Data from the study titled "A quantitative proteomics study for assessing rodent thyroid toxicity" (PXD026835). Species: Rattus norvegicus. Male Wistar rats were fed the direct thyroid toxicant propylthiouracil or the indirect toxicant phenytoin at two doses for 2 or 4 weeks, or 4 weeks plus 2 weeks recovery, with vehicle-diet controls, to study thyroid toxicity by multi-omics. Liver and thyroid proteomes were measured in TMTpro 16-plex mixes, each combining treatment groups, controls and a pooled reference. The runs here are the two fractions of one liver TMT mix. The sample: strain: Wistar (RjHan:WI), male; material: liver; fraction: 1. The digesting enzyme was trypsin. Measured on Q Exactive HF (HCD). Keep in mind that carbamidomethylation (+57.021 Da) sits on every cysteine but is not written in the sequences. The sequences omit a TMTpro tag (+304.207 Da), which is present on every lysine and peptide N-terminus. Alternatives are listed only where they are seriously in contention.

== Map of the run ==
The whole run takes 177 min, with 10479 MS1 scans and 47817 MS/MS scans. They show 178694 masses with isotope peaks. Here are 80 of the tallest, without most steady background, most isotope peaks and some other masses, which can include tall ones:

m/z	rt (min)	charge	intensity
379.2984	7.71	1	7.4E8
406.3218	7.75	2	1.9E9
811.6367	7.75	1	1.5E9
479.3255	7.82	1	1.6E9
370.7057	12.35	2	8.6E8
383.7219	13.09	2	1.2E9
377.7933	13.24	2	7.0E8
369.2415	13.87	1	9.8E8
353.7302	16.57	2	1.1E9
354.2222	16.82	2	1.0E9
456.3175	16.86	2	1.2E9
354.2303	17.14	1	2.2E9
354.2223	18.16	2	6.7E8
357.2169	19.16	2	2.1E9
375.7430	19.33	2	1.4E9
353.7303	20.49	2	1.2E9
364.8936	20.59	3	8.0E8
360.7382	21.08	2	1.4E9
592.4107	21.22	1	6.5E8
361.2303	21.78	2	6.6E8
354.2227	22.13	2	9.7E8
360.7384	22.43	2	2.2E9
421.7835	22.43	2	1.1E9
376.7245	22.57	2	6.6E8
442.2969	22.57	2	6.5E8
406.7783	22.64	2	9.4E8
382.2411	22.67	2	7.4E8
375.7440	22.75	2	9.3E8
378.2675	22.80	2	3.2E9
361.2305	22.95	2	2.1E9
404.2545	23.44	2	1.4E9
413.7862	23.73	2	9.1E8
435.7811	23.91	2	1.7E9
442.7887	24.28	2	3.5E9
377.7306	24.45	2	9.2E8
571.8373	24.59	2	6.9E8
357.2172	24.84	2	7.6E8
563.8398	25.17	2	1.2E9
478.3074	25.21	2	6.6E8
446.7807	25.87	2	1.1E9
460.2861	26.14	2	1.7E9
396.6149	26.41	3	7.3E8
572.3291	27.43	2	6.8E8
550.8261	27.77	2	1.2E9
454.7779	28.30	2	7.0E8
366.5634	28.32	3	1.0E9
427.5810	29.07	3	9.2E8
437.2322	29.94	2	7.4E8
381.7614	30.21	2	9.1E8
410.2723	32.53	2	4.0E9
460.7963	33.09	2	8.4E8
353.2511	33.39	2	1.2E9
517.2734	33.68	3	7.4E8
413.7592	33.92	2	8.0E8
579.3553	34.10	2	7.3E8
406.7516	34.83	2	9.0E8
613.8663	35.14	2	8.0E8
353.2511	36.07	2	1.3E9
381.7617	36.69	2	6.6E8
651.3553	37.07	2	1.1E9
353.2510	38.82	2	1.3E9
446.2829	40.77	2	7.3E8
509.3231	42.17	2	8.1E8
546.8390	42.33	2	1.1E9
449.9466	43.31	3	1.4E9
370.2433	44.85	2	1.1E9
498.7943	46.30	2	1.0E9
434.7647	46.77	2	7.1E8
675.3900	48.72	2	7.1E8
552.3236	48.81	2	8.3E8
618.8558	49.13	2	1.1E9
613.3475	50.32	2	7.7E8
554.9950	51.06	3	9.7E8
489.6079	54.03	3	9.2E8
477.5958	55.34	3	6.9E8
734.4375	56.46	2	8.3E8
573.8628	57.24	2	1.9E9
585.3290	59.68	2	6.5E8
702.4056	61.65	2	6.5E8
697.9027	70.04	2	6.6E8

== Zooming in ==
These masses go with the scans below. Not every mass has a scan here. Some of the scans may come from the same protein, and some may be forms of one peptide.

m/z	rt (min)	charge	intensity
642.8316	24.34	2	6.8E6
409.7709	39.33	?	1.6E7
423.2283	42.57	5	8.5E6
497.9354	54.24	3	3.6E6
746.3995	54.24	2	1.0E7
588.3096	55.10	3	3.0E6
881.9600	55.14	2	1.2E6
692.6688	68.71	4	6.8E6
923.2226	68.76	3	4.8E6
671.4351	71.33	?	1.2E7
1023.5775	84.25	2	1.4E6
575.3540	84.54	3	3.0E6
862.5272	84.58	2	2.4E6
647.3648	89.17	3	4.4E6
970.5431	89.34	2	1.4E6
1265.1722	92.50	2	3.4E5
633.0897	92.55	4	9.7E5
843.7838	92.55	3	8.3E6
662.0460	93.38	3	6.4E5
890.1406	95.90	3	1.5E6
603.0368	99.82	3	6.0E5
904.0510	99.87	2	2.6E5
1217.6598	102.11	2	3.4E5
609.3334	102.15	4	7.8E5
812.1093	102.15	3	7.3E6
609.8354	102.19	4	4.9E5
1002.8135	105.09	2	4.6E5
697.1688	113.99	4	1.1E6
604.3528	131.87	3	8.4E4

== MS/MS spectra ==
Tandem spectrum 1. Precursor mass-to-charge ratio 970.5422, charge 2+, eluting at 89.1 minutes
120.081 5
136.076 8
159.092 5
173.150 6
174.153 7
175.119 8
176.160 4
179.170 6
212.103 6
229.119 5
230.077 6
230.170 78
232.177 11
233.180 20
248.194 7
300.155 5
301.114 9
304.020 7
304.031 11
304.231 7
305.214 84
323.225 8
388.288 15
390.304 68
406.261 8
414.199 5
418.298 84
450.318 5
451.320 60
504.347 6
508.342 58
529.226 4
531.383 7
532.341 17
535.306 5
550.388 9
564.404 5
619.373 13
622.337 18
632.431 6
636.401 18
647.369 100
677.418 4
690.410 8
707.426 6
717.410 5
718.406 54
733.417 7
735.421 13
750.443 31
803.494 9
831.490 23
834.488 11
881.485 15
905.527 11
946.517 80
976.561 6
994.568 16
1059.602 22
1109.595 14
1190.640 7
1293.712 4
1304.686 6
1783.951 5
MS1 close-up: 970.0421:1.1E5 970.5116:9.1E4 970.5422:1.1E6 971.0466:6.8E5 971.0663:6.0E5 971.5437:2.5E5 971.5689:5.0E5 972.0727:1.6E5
Peptide call: INDAIDLMNQGK
ID confidence: 99%
Assignments: 229.119 int(ID) | 230.077 int(ND) | 300.155 int(DAI) | 301.114 int(NDA) | 305.214 intact tag | 390.304 a(1) | 414.199 int(NDAI) | 418.298 b(1) | 451.320 y(1) | 504.347 a(2) | 508.342 y(2) | 532.341 b(2) | 619.373 a(3) | 636.401 y(3) | 647.369 b(3) | 690.410 a(4) | 718.406 b(4) | 733.417 y(4)-NH3 | 750.443 y(4) | 803.494 a(5) | 831.490 b(5) | 881.485 y(5) | 946.517 b(6) | 994.568 y(6) | 1059.602 b(7) | 1109.595 y(7) | 1190.640 b(8) | 1293.712 y(9) | 1304.686 b(9)
Likely interfering peptide: TESIVAATQWVK/2 at m/z 971.07, with 535.306 b(2) | 550.388 y(2) | 622.337 b(3) | 735.421 b(4) | 834.488 b(5) | 905.527 b(6) | 976.561 b(7)

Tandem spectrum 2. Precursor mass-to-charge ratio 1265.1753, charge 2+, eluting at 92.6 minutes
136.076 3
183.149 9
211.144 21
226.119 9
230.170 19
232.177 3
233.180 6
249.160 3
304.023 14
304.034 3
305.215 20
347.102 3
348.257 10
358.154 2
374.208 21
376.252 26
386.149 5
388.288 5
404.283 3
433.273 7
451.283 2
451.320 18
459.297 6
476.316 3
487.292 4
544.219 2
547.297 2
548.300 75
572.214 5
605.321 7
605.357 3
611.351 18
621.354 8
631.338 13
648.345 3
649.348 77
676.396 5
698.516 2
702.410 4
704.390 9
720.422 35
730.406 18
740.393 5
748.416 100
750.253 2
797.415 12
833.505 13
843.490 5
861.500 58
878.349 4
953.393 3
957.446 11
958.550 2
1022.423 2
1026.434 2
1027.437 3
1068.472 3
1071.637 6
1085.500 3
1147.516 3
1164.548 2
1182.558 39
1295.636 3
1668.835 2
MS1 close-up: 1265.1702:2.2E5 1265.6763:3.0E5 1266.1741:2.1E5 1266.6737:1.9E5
Peptide call: AGDTVIPLYIPQCGECK
ID confidence: 99%
Assignments: 136.076 imm. Y | 183.149 int(IP-CO) | 211.144 int(IP) | 226.119 int(PQ) | 305.215 intact tag | 347.102 int(CGE) | 348.257 a(1) | 374.208 int(PLY) | 376.252 b(1) | 386.149 int(PQC) | 433.273 b(2) | 451.320 y(1) | 487.292 int(IPLY) | 548.300 b(3) | 572.214 int(PQCGE) | 611.351 y(2) | 621.354 a(4) | 631.338 b(4)-H2O | 649.348 b(4) | 720.422 a(5) | 730.406 b(5)-H2O | 740.393 y(3) | 748.416 b(5) | 797.415 y(4) | 833.505 a(6) | 843.490 b(6)-H2O | 861.500 b(6) | 957.446 y(5) | 958.550 b(7) | 1068.472 y(6)-NH3 | 1071.637 b(8) | 1085.500 y(6) | 1164.548 y(7)-H2O | 1182.558 y(7) | 1295.636 y(8) | 1668.835 y(11)

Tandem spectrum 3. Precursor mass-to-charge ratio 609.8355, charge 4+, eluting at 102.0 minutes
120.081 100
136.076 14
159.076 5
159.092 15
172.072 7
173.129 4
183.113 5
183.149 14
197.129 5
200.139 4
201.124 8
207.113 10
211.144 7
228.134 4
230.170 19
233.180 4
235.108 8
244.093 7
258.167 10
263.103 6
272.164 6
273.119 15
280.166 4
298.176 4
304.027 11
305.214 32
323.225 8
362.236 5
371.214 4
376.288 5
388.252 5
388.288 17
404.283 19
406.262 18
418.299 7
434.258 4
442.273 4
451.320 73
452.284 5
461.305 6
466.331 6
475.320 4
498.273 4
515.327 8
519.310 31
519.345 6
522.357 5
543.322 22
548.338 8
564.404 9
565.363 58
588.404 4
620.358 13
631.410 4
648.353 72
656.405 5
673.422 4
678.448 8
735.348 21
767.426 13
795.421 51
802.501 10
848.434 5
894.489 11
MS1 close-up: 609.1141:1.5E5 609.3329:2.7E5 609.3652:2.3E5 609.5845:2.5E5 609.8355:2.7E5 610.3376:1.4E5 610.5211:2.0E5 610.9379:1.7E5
Peptide call: VDEFVTGNLSFDQINK via the M+2 peak
ID confidence: 99%
Assignments: 120.081 imm. F | 159.076 int(TG) | 172.072 int(GN) | 173.129 int(VT-CO) | 183.113 int(VT-H2O) | 200.139 int(NL-CO) | 201.124 int(VT) | 207.113 int(SF-CO) | 228.134 int(NL) | 235.108 int(SF) | 244.093 int(DQ) | 263.103 int(FD) | 273.119 int(TGN) | 305.214 intact tag | 376.288 a(1) | 404.283 b(1) | 451.320 y(1) | 519.310 b(2) | 548.338 y(2)-NH3 | 565.363 y(2) | 620.358 a(3) | 648.353 b(3) | 678.448 y(3) | 767.426 a(4) | 795.421 b(4) | 894.489 b(5)

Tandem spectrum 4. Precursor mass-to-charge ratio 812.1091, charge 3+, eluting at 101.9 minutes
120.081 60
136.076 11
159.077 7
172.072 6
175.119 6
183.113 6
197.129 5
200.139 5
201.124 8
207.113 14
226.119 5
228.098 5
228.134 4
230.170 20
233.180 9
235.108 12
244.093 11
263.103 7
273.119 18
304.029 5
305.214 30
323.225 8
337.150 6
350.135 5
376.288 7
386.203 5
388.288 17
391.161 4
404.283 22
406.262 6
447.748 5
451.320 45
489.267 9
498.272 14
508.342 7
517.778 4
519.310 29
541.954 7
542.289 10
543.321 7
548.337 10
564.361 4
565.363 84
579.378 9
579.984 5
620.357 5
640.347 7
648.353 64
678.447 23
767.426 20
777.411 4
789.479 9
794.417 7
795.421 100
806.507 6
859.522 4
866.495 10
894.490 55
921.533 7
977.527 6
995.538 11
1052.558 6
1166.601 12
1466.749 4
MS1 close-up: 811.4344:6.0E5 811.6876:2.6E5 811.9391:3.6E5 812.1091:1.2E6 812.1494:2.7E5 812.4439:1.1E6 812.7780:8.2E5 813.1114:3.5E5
Peptide call: VDEFVTGNLSFDQINK
ID confidence: 99%
Assignments: 120.081 imm. F | 159.077 int(TG) | 172.072 int(GN) | 183.113 int(VT-H2O) | 200.139 int(NL-CO) | 201.124 int(VT) | 207.113 int(SF-CO) | 228.134 int(NL) | 235.108 int(SF) | 244.093 int(DQ) | 263.103 int(FD) | 273.119 int(TGN) | 305.214 intact tag | 350.135 int(SFD) | 376.288 a(1) | 386.203 int(TGNL) | 391.161 int(FDQ) | 404.283 b(1) | 451.320 y(1) | 519.310 b(2) | 548.337 y(2)-NH3 | 565.363 y(2) | 620.357 a(3) | 648.353 b(3) | 678.447 y(3) | 767.426 a(4) | 777.411 b(4)-H2O | 789.479 y(4)-NH3 | 795.421 b(4) | 806.507 y(4) | 866.495 a(5) | 894.490 b(5) | 921.533 y(5) | 977.527 b(6)-H2O | 995.538 b(6) | 1052.558 b(7) | 1166.601 b(8)

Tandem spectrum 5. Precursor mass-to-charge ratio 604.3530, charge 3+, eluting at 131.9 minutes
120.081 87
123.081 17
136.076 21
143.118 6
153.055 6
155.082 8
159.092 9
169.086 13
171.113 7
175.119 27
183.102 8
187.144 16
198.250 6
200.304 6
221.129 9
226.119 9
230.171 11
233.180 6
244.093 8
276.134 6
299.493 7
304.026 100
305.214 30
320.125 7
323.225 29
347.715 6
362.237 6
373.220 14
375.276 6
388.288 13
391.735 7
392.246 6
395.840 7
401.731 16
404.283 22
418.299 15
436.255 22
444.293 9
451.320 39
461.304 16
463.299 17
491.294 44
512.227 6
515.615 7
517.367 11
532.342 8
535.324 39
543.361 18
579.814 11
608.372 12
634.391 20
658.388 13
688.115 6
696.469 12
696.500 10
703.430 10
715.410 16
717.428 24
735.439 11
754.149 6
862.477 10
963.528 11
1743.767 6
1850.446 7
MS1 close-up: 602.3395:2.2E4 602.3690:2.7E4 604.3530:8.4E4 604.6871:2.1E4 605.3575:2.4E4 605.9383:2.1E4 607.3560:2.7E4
Peptide call: MVVTLTFGDVVAVR
ID confidence: 99%
Assignments: 120.081 imm. F | 175.119 y(1) | 305.214 intact tag | 320.125 int(FGD) | 436.255 b(1) | 444.293 y(4) | 535.324 b(2) | 543.361 y(5) | 634.391 b(3) | 658.388 y(6) | 715.410 y(7) | 717.428 b(4)-H2O | 735.439 b(4) | 862.477 y(8) | 963.528 y(9)

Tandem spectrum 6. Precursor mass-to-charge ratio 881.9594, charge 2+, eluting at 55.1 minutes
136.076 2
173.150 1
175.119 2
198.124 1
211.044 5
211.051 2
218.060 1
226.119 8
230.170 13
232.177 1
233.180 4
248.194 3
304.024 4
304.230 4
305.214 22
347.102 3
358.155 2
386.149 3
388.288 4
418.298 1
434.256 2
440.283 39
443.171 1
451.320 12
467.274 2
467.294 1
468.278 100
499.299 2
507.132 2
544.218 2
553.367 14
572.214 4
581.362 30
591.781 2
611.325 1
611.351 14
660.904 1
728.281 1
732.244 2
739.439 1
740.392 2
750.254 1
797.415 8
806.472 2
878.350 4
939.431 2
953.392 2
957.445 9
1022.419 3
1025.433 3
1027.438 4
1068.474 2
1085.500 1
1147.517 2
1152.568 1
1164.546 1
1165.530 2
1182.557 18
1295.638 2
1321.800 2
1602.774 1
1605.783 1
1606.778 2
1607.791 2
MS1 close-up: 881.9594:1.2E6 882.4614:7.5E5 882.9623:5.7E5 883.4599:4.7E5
Compared with scan 2, the neutral mass is about 766.43 Da lighter. Recurring here: scan 2's y(1), y(2), y(3), y(4), y(5), y(6), y(7) and y(8).
Peptide call: YIPQCGECK
ID confidence: 99%
Assignments: 136.076 imm. Y | 198.124 int(PQ-CO) | 218.060 int(CG) | 226.119 int(PQ) | 305.214 intact tag | 347.102 int(CGE) | 386.149 int(PQC) | 440.283 a(1) | 443.171 int(PQCG) | 451.320 y(1) | 468.278 b(1) | 507.132 int(CGEC) | 553.367 a(2) | 572.214 int(PQCGE) | 581.362 b(2) | 591.781 y(7)^2 | 611.351 y(2) | 732.244 int(PQCGEC) | 740.392 y(3) | 797.415 y(4) | 806.472 b(4) | 939.431 y(5)-H2O | 957.445 y(5) | 1068.474 y(6)-NH3 | 1085.500 y(6) | 1152.568 b(7) | 1164.546 y(7)-H2O | 1165.530 y(7)-NH3 | 1182.557 y(7) | 1295.638 y(8)

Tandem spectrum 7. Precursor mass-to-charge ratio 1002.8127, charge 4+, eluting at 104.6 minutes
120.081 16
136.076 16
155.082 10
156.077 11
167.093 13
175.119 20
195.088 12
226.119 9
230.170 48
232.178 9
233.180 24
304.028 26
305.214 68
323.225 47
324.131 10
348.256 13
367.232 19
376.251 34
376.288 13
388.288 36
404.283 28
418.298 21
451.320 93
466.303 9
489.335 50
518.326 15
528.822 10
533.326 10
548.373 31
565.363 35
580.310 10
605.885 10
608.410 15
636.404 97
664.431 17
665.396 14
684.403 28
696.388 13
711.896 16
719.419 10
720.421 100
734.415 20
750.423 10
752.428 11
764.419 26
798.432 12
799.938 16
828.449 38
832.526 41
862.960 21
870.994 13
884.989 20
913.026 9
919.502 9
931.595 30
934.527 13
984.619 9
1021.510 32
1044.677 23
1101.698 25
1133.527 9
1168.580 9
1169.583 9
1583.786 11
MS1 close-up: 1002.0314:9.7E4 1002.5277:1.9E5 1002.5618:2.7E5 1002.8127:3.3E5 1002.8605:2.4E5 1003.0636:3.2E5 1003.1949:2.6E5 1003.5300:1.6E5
Peptide call: ALFPVVLGHECAGIVESVGPGVTNFKPGDK via the M+1 peak
ID confidence: 99%
Assignments: 120.081 imm. F | 155.082 int(GP) | 167.093 int(GH-CO) | 195.088 int(GH) | 305.214 intact tag | 324.131 int(GHE) | 348.256 a(1) | 376.251 b(1) | 451.320 y(1) | 466.303 int(PVVLG) | 489.335 b(2) | 608.410 a(3) | 636.404 b(3) | 684.403 b(10)^2 | 720.421 y(4) | 764.419 b(11)^2 | 799.938 b(12)^2 | 828.449 b(13)^2 | 832.526 b(5) | 884.989 b(14)^2 | 913.026 y(12)^2 | 931.595 b(6) | 934.527 b(15)^2 | 1044.677 b(7) | 1101.698 b(8)

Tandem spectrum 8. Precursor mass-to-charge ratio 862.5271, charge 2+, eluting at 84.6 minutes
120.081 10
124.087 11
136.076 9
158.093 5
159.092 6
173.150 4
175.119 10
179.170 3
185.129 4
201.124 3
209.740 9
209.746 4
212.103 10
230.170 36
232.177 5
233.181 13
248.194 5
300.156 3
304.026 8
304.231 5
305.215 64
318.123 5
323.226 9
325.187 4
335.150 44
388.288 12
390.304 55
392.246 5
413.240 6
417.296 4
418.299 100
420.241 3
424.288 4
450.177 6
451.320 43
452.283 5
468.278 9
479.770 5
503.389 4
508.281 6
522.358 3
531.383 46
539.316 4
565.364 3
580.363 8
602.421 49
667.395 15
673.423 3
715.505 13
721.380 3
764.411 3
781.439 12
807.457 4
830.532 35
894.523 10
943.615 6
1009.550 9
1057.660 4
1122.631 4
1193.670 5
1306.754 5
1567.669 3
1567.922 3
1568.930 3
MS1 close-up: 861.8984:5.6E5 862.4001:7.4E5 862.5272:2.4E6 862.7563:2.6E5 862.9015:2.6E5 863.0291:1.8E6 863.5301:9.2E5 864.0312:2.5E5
Peptide call: IIAIDINSEK
ID confidence: 99%
Assignments: 185.129 int(IA) | 300.156 int(AID) | 305.215 intact tag | 390.304 a(1) | 413.240 int(IAID) | 418.299 b(1) | 451.320 y(1) | 503.389 a(2) | 531.383 b(2) | 580.363 y(2) | 602.421 b(3) | 667.395 y(3) | 715.505 b(4) | 764.411 y(4)-NH3 | 781.439 y(4) | 830.532 b(5) | 894.523 y(5) | 943.615 b(6) | 1009.550 y(6) | 1057.660 b(7) | 1122.631 y(7) | 1193.670 y(8) | 1306.754 y(9)

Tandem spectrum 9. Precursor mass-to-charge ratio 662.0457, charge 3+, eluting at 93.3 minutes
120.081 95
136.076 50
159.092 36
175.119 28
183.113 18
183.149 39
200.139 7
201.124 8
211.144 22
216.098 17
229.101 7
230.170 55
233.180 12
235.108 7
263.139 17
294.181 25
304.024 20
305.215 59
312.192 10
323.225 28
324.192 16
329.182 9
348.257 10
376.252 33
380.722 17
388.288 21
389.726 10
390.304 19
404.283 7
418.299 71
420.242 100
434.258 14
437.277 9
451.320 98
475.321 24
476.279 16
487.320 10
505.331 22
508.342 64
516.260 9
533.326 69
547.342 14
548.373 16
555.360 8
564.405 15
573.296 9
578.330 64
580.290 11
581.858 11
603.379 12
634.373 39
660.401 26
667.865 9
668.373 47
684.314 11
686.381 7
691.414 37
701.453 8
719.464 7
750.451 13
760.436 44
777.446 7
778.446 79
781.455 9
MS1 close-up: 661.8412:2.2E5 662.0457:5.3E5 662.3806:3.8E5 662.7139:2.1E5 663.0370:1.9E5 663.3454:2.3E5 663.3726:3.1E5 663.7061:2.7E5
Peptide call: LCLSPLTNLCGK
ID confidence: 99%
Assignments: 294.181 int(PLT-H2O) | 305.215 intact tag | 312.192 int(PLT) | 329.182 int(LTN) | 390.304 a(1) | 418.299 b(1) | 451.320 y(1) | 508.342 y(2) | 578.330 b(2) | 668.373 y(3) | 691.414 b(3) | 750.451 a(4) | 760.436 b(4)-H2O | 778.446 b(4) | 781.455 y(4)

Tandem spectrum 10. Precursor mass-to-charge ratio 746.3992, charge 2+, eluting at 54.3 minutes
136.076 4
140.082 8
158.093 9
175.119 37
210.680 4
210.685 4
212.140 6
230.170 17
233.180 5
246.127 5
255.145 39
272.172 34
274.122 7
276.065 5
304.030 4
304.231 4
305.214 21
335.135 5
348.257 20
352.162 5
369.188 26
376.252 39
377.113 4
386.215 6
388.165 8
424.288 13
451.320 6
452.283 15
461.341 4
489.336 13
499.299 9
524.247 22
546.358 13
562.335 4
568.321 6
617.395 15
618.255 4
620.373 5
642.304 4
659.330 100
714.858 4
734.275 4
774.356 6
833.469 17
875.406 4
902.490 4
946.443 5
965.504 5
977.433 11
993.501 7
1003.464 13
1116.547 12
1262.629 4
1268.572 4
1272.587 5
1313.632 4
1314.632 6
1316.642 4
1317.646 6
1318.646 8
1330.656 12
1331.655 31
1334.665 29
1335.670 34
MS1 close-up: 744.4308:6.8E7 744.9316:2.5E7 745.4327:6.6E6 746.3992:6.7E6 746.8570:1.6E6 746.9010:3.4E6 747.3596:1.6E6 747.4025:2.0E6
Peptide call: ALGATDCLNPR
ID confidence: 99%
Assignments: 158.093 y(1)-NH3 | 175.119 y(1) | 246.127 int(CL-CO) | 255.145 y(2)-NH3 | 272.172 y(2) | 274.122 int(CL) | 276.065 int(DC) | 305.214 intact tag | 348.257 a(1) | 369.188 y(3)-NH3 | 376.252 b(1) | 377.113 int(TDC) | 386.215 y(3) | 388.165 int(CLN) | 461.341 a(2) | 489.336 b(2) | 499.299 y(4) | 546.358 b(3) | 617.395 b(4) | 642.304 y(5)-NH3 | 659.330 y(5) | 774.356 y(6) | 833.469 b(6) | 875.406 y(7) | 946.443 y(8) | 965.504 a(7) | 993.501 b(7) | 1003.464 y(9) | 1116.547 y(10)

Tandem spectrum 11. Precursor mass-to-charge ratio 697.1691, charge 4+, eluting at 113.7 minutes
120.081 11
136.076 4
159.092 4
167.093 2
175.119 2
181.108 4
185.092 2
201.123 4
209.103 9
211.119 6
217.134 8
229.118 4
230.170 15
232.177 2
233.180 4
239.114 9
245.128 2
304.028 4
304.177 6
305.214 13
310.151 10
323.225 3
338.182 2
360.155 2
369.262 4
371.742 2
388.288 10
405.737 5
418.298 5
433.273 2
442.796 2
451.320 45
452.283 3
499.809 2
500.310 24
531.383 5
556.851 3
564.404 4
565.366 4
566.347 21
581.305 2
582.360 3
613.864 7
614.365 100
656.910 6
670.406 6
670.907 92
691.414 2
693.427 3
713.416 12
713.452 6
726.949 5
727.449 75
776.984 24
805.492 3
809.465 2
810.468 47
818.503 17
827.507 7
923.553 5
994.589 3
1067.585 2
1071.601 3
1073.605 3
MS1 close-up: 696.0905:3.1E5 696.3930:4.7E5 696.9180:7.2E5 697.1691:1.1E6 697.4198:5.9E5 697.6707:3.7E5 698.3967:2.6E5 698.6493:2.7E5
Peptide call: KFDLDLLVTHALPFDK via the M+1 peak
ID confidence: 99%
Assignments: 120.081 imm. F | 181.108 int(HA-CO) | 201.123 int(VT) | 209.103 int(HA) | 211.119 int(TH-CO) | 217.134 int(PF-CO) | 229.118 int(DL) | 239.114 int(TH) | 245.128 int(PF) | 305.214 intact tag | 310.151 int(THA) | 338.182 int(VTH) | 360.155 int(PFD) | 369.262 b(1)^2 | 405.737 y(4)^2 | 442.796 b(2)^2 | 451.320 y(1) | 500.310 b(3)^2 | 556.851 b(4)^2 | 566.347 y(2) | 614.365 b(5)^2 | 670.907 b(6)^2 | 691.414 b(13)^3 | 713.416 y(3) | 727.449 b(7)^2 | 776.984 b(8)^2 | 810.468 y(4) | 818.503 b(9)-H2O^2 | 827.507 b(9)^2 | 923.553 y(5) | 994.589 y(6)

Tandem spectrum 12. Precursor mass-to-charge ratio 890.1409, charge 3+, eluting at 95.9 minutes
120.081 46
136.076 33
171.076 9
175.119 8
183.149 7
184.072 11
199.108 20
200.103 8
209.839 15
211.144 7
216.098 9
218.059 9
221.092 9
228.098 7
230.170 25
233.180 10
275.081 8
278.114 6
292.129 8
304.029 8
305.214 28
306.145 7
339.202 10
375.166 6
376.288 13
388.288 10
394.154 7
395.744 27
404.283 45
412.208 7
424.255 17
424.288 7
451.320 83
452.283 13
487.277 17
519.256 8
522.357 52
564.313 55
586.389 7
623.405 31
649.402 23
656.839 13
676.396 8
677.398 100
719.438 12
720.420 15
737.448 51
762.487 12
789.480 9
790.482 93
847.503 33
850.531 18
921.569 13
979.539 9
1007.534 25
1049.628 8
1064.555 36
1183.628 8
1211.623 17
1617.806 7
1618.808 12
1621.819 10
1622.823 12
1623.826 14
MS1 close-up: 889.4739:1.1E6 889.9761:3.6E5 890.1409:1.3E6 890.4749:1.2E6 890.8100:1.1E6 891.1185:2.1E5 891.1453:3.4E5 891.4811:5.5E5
Peptide call: VCLIGCGFTSGYGAAINTAK
ID confidence: 99%
Assignments: 120.081 imm. F | 136.076 imm. Y | 200.103 int(GAA) | 216.098 int(NT) | 218.059 int(GC) | 221.092 int(GY) | 275.081 int(GCG) | 278.114 int(GYG) | 292.129 int(YGA) | 305.214 intact tag | 306.145 int(GFT) | 376.288 a(1) | 404.283 b(1) | 451.320 y(1) | 452.283 y(6)-H2O^2 | 522.357 y(2) | 564.313 b(2) | 623.405 y(3) | 649.402 a(3) | 677.398 b(3) | 719.438 y(4)-H2O | 720.420 y(4)-NH3 | 737.448 y(4) | 762.487 a(4) | 790.482 b(4) | 847.503 b(5) | 850.531 y(5) | 921.569 y(6) | 979.539 a(6) | 1007.534 b(6) | 1049.628 y(8) | 1064.555 b(7) | 1183.628 a(8) | 1211.623 b(8)

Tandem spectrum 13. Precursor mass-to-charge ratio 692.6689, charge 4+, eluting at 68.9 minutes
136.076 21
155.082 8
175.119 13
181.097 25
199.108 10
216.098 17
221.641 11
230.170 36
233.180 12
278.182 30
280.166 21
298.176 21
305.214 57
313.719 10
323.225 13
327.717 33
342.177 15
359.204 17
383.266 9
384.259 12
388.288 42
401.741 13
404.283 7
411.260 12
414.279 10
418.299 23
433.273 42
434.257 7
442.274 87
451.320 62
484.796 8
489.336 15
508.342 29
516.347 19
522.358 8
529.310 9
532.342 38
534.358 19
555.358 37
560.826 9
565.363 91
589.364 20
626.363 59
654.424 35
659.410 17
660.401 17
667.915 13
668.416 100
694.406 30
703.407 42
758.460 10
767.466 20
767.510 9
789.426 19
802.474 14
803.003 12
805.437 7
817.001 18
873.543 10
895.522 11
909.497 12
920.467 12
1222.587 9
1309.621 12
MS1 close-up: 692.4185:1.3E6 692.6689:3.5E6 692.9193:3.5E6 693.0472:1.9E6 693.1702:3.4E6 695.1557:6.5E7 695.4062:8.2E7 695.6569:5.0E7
Peptide call: QVGNVTKPTVIISQEGGK
ID confidence: 99%
Assignments: 280.166 int(PTV-H2O) | 298.176 int(PTV) | 305.214 intact tag | 411.260 int(PTVI) | 433.273 b(1) | 451.320 y(1) | 508.342 y(2) | 532.342 b(2) | 565.363 y(3) | 589.364 b(3) | 659.410 b(7)-H2O^2 | 668.416 b(7)^2 | 694.406 y(4) | 703.407 b(4) | 758.460 b(9)-H2O^2 | 767.466 b(9)^2 | 802.474 b(5) | 805.437 y(5)-NH3 | 817.001 b(10)^2 | 873.543 b(11)^2 | 909.497 y(6)

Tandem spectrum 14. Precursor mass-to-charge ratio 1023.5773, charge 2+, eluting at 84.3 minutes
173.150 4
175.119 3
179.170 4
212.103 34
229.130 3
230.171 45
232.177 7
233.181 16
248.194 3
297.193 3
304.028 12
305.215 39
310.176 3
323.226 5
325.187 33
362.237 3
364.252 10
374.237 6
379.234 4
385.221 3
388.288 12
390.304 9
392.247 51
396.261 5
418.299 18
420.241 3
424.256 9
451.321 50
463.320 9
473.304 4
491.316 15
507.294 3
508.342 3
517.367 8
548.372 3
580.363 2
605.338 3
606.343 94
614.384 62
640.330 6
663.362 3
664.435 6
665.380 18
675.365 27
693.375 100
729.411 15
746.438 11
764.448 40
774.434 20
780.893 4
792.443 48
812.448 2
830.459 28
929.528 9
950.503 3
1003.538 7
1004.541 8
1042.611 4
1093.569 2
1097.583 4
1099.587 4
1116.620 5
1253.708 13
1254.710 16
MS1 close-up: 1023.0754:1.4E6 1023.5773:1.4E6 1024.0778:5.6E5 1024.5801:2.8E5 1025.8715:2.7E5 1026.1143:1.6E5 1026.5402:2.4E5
Peptide call: SVDSVPNLVTDYK via the M+1 peak
ID confidence: 99%
Assignments: 212.103 int(PN) | 305.215 intact tag | 325.187 int(PNL) | 364.252 a(1) | 392.247 b(1) | 424.256 int(VPNL) | 451.321 y(1) | 463.320 a(2) | 473.304 b(2)-H2O | 491.316 b(2) | 606.343 b(3) | 614.384 y(2) | 640.330 int(PNLVTD) | 665.380 a(4) | 675.365 b(4)-H2O | 693.375 b(4) | 729.411 y(3) | 764.448 a(5) | 774.434 b(5)-H2O | 792.443 b(5) | 812.448 y(4)-H2O | 830.459 y(4) | 929.528 y(5) | 1003.538 b(7) | 1004.541 b(7) 13C | 1042.611 y(6) | 1099.587 b(8)-NH3 | 1116.620 b(8) | 1253.708 y(8) | 1254.710 y(8) 13C

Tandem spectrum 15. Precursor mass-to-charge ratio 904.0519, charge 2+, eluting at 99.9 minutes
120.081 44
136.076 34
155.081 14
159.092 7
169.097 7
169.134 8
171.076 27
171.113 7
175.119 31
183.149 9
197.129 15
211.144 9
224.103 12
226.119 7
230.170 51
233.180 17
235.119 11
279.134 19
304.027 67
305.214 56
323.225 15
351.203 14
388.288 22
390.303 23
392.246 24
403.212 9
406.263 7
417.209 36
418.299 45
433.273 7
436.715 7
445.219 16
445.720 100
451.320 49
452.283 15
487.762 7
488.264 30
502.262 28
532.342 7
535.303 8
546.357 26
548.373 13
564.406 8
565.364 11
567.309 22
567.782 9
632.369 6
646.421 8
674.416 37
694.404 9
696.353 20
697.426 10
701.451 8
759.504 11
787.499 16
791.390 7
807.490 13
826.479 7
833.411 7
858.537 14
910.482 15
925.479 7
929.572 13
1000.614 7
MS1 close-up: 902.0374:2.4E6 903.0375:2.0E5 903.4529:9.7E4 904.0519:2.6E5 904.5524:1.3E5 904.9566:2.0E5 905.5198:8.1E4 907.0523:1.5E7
Peptide call: LQQIAAALENK
ID confidence: 99%
Assignments: 305.214 intact tag | 390.303 a(1) | 418.299 b(1) | 451.320 y(1) | 546.357 b(2) | 565.364 y(2) | 646.421 a(3) | 674.416 b(3) | 694.404 y(3) | 759.504 a(4) | 787.499 b(4) | 807.490 y(4) | 858.537 b(5) | 929.572 b(6) | 1000.614 b(7)

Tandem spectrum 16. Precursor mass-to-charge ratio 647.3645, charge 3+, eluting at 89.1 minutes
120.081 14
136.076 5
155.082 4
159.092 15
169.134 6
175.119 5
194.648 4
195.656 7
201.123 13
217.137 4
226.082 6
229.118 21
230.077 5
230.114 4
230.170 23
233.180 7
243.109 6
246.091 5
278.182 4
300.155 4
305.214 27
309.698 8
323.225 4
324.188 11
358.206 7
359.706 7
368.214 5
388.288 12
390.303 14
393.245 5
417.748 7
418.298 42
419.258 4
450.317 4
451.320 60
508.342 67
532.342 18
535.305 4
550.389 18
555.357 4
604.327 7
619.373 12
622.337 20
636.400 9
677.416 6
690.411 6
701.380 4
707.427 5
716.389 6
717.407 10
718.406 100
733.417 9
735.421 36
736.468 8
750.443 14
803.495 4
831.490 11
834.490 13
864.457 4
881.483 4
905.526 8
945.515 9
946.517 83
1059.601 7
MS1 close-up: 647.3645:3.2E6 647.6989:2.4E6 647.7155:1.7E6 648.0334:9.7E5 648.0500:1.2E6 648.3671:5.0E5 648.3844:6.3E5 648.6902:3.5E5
The same neutral mass as scan 1, in a different charge state and at about the same time. The peaks in common include that scan's b(5), b(6), b(7), y(1), y(2), y(3), y(4) and y(5).
Peptide call: INDAIDLMNQGK
ID confidence: 99%
Assignments: 201.123 int(ID-CO) | 229.118 int(ID) | 230.077 int(ND) | 243.109 int(NQ) | 246.091 int(MN) | 300.155 int(DAI) | 305.214 intact tag | 390.303 a(1) | 418.298 b(1) | 451.320 y(1) | 508.342 y(2) | 532.342 b(2) | 619.373 a(3) | 636.400 y(3) | 690.411 a(4) | 701.380 b(4)-NH3 | 718.406 b(4) | 733.417 y(4)-NH3 | 750.443 y(4) | 803.495 a(5) | 831.490 b(5) | 864.457 y(5)-NH3 | 881.483 y(5) | 946.517 b(6) | 1059.601 b(7)
Likely interfering peptide: TESIVAATQWVK/3 at m/z 647.72, with 535.305 b(2) | 550.389 y(2) | 622.337 b(3) | 735.421 b(4) | 736.468 y(3) | 834.490 b(5) | 905.526 b(6)

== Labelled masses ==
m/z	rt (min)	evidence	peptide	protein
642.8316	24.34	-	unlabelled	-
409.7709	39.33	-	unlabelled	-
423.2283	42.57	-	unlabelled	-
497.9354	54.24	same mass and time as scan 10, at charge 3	ALGATDCLNPR	Adh4
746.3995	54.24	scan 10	ALGATDCLNPR	Adh4
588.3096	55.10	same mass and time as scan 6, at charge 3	YIPQCGECK	Adh4
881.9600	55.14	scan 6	YIPQCGECK	Adh4
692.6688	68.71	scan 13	QVGNVTKPTVIISQEGGK	Fabp7
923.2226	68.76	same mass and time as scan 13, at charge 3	QVGNVTKPTVIISQEGGK	Fabp7
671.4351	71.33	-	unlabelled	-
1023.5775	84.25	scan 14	SVDSVPNLVTDYK via the M+1 peak	Adh4
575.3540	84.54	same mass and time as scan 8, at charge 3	IIAIDINSEK	Adh4
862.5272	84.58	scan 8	IIAIDINSEK	Adh4
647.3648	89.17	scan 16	INDAIDLMNQGK	Adh4
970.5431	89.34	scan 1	INDAIDLMNQGK	Adh4
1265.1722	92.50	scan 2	AGDTVIPLYIPQCGECK	Adh4
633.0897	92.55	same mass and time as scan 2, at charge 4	AGDTVIPLYIPQCGECK	Adh4
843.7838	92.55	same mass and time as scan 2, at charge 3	AGDTVIPLYIPQCGECK	Adh4
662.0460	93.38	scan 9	LCLSPLTNLCGK	Adh4
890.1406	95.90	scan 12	VCLIGCGFTSGYGAAINTAK	Adh4
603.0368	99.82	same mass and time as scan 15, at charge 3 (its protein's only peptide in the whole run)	LQQIAAALENK	Plxnb2 (rests on one peptide)
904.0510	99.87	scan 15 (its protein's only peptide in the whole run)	LQQIAAALENK	Plxnb2 (rests on one peptide)
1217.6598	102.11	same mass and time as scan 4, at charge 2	VDEFVTGNLSFDQINK	Adh4
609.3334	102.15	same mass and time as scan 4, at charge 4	VDEFVTGNLSFDQINK	Adh4
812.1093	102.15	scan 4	VDEFVTGNLSFDQINK	Adh4
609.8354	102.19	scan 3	VDEFVTGNLSFDQINK via the M+2 peak	Adh4
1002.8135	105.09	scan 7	ALFPVVLGHECAGIVESVGPGVTNFKPGDK via the M+1 peak	Adh4
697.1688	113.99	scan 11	KFDLDLLVTHALPFDK via the M+1 peak	Adh4
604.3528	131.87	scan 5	MVVTLTFGDVVAVR	Fabp7

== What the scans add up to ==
- Scans 1, 2, 3, 4, 6, 7, 8, 9, 10, 11, 12, 14 and 16: 11 peptides of Alcohol dehydrogenase class-3 (Adh4, Q7TQ90). These scans cover residues 74-103, 117-128, 188-207, 238-247, 253-263, 403-415, 418-445, 579-595 and 847-862 of its 872 residues.
- Scans 5 and 13: 2 peptides of Fatty acid-binding protein, brain (Fabp7, P55051). These scans cover residues 32-49 and 114-127 of its 132 residues.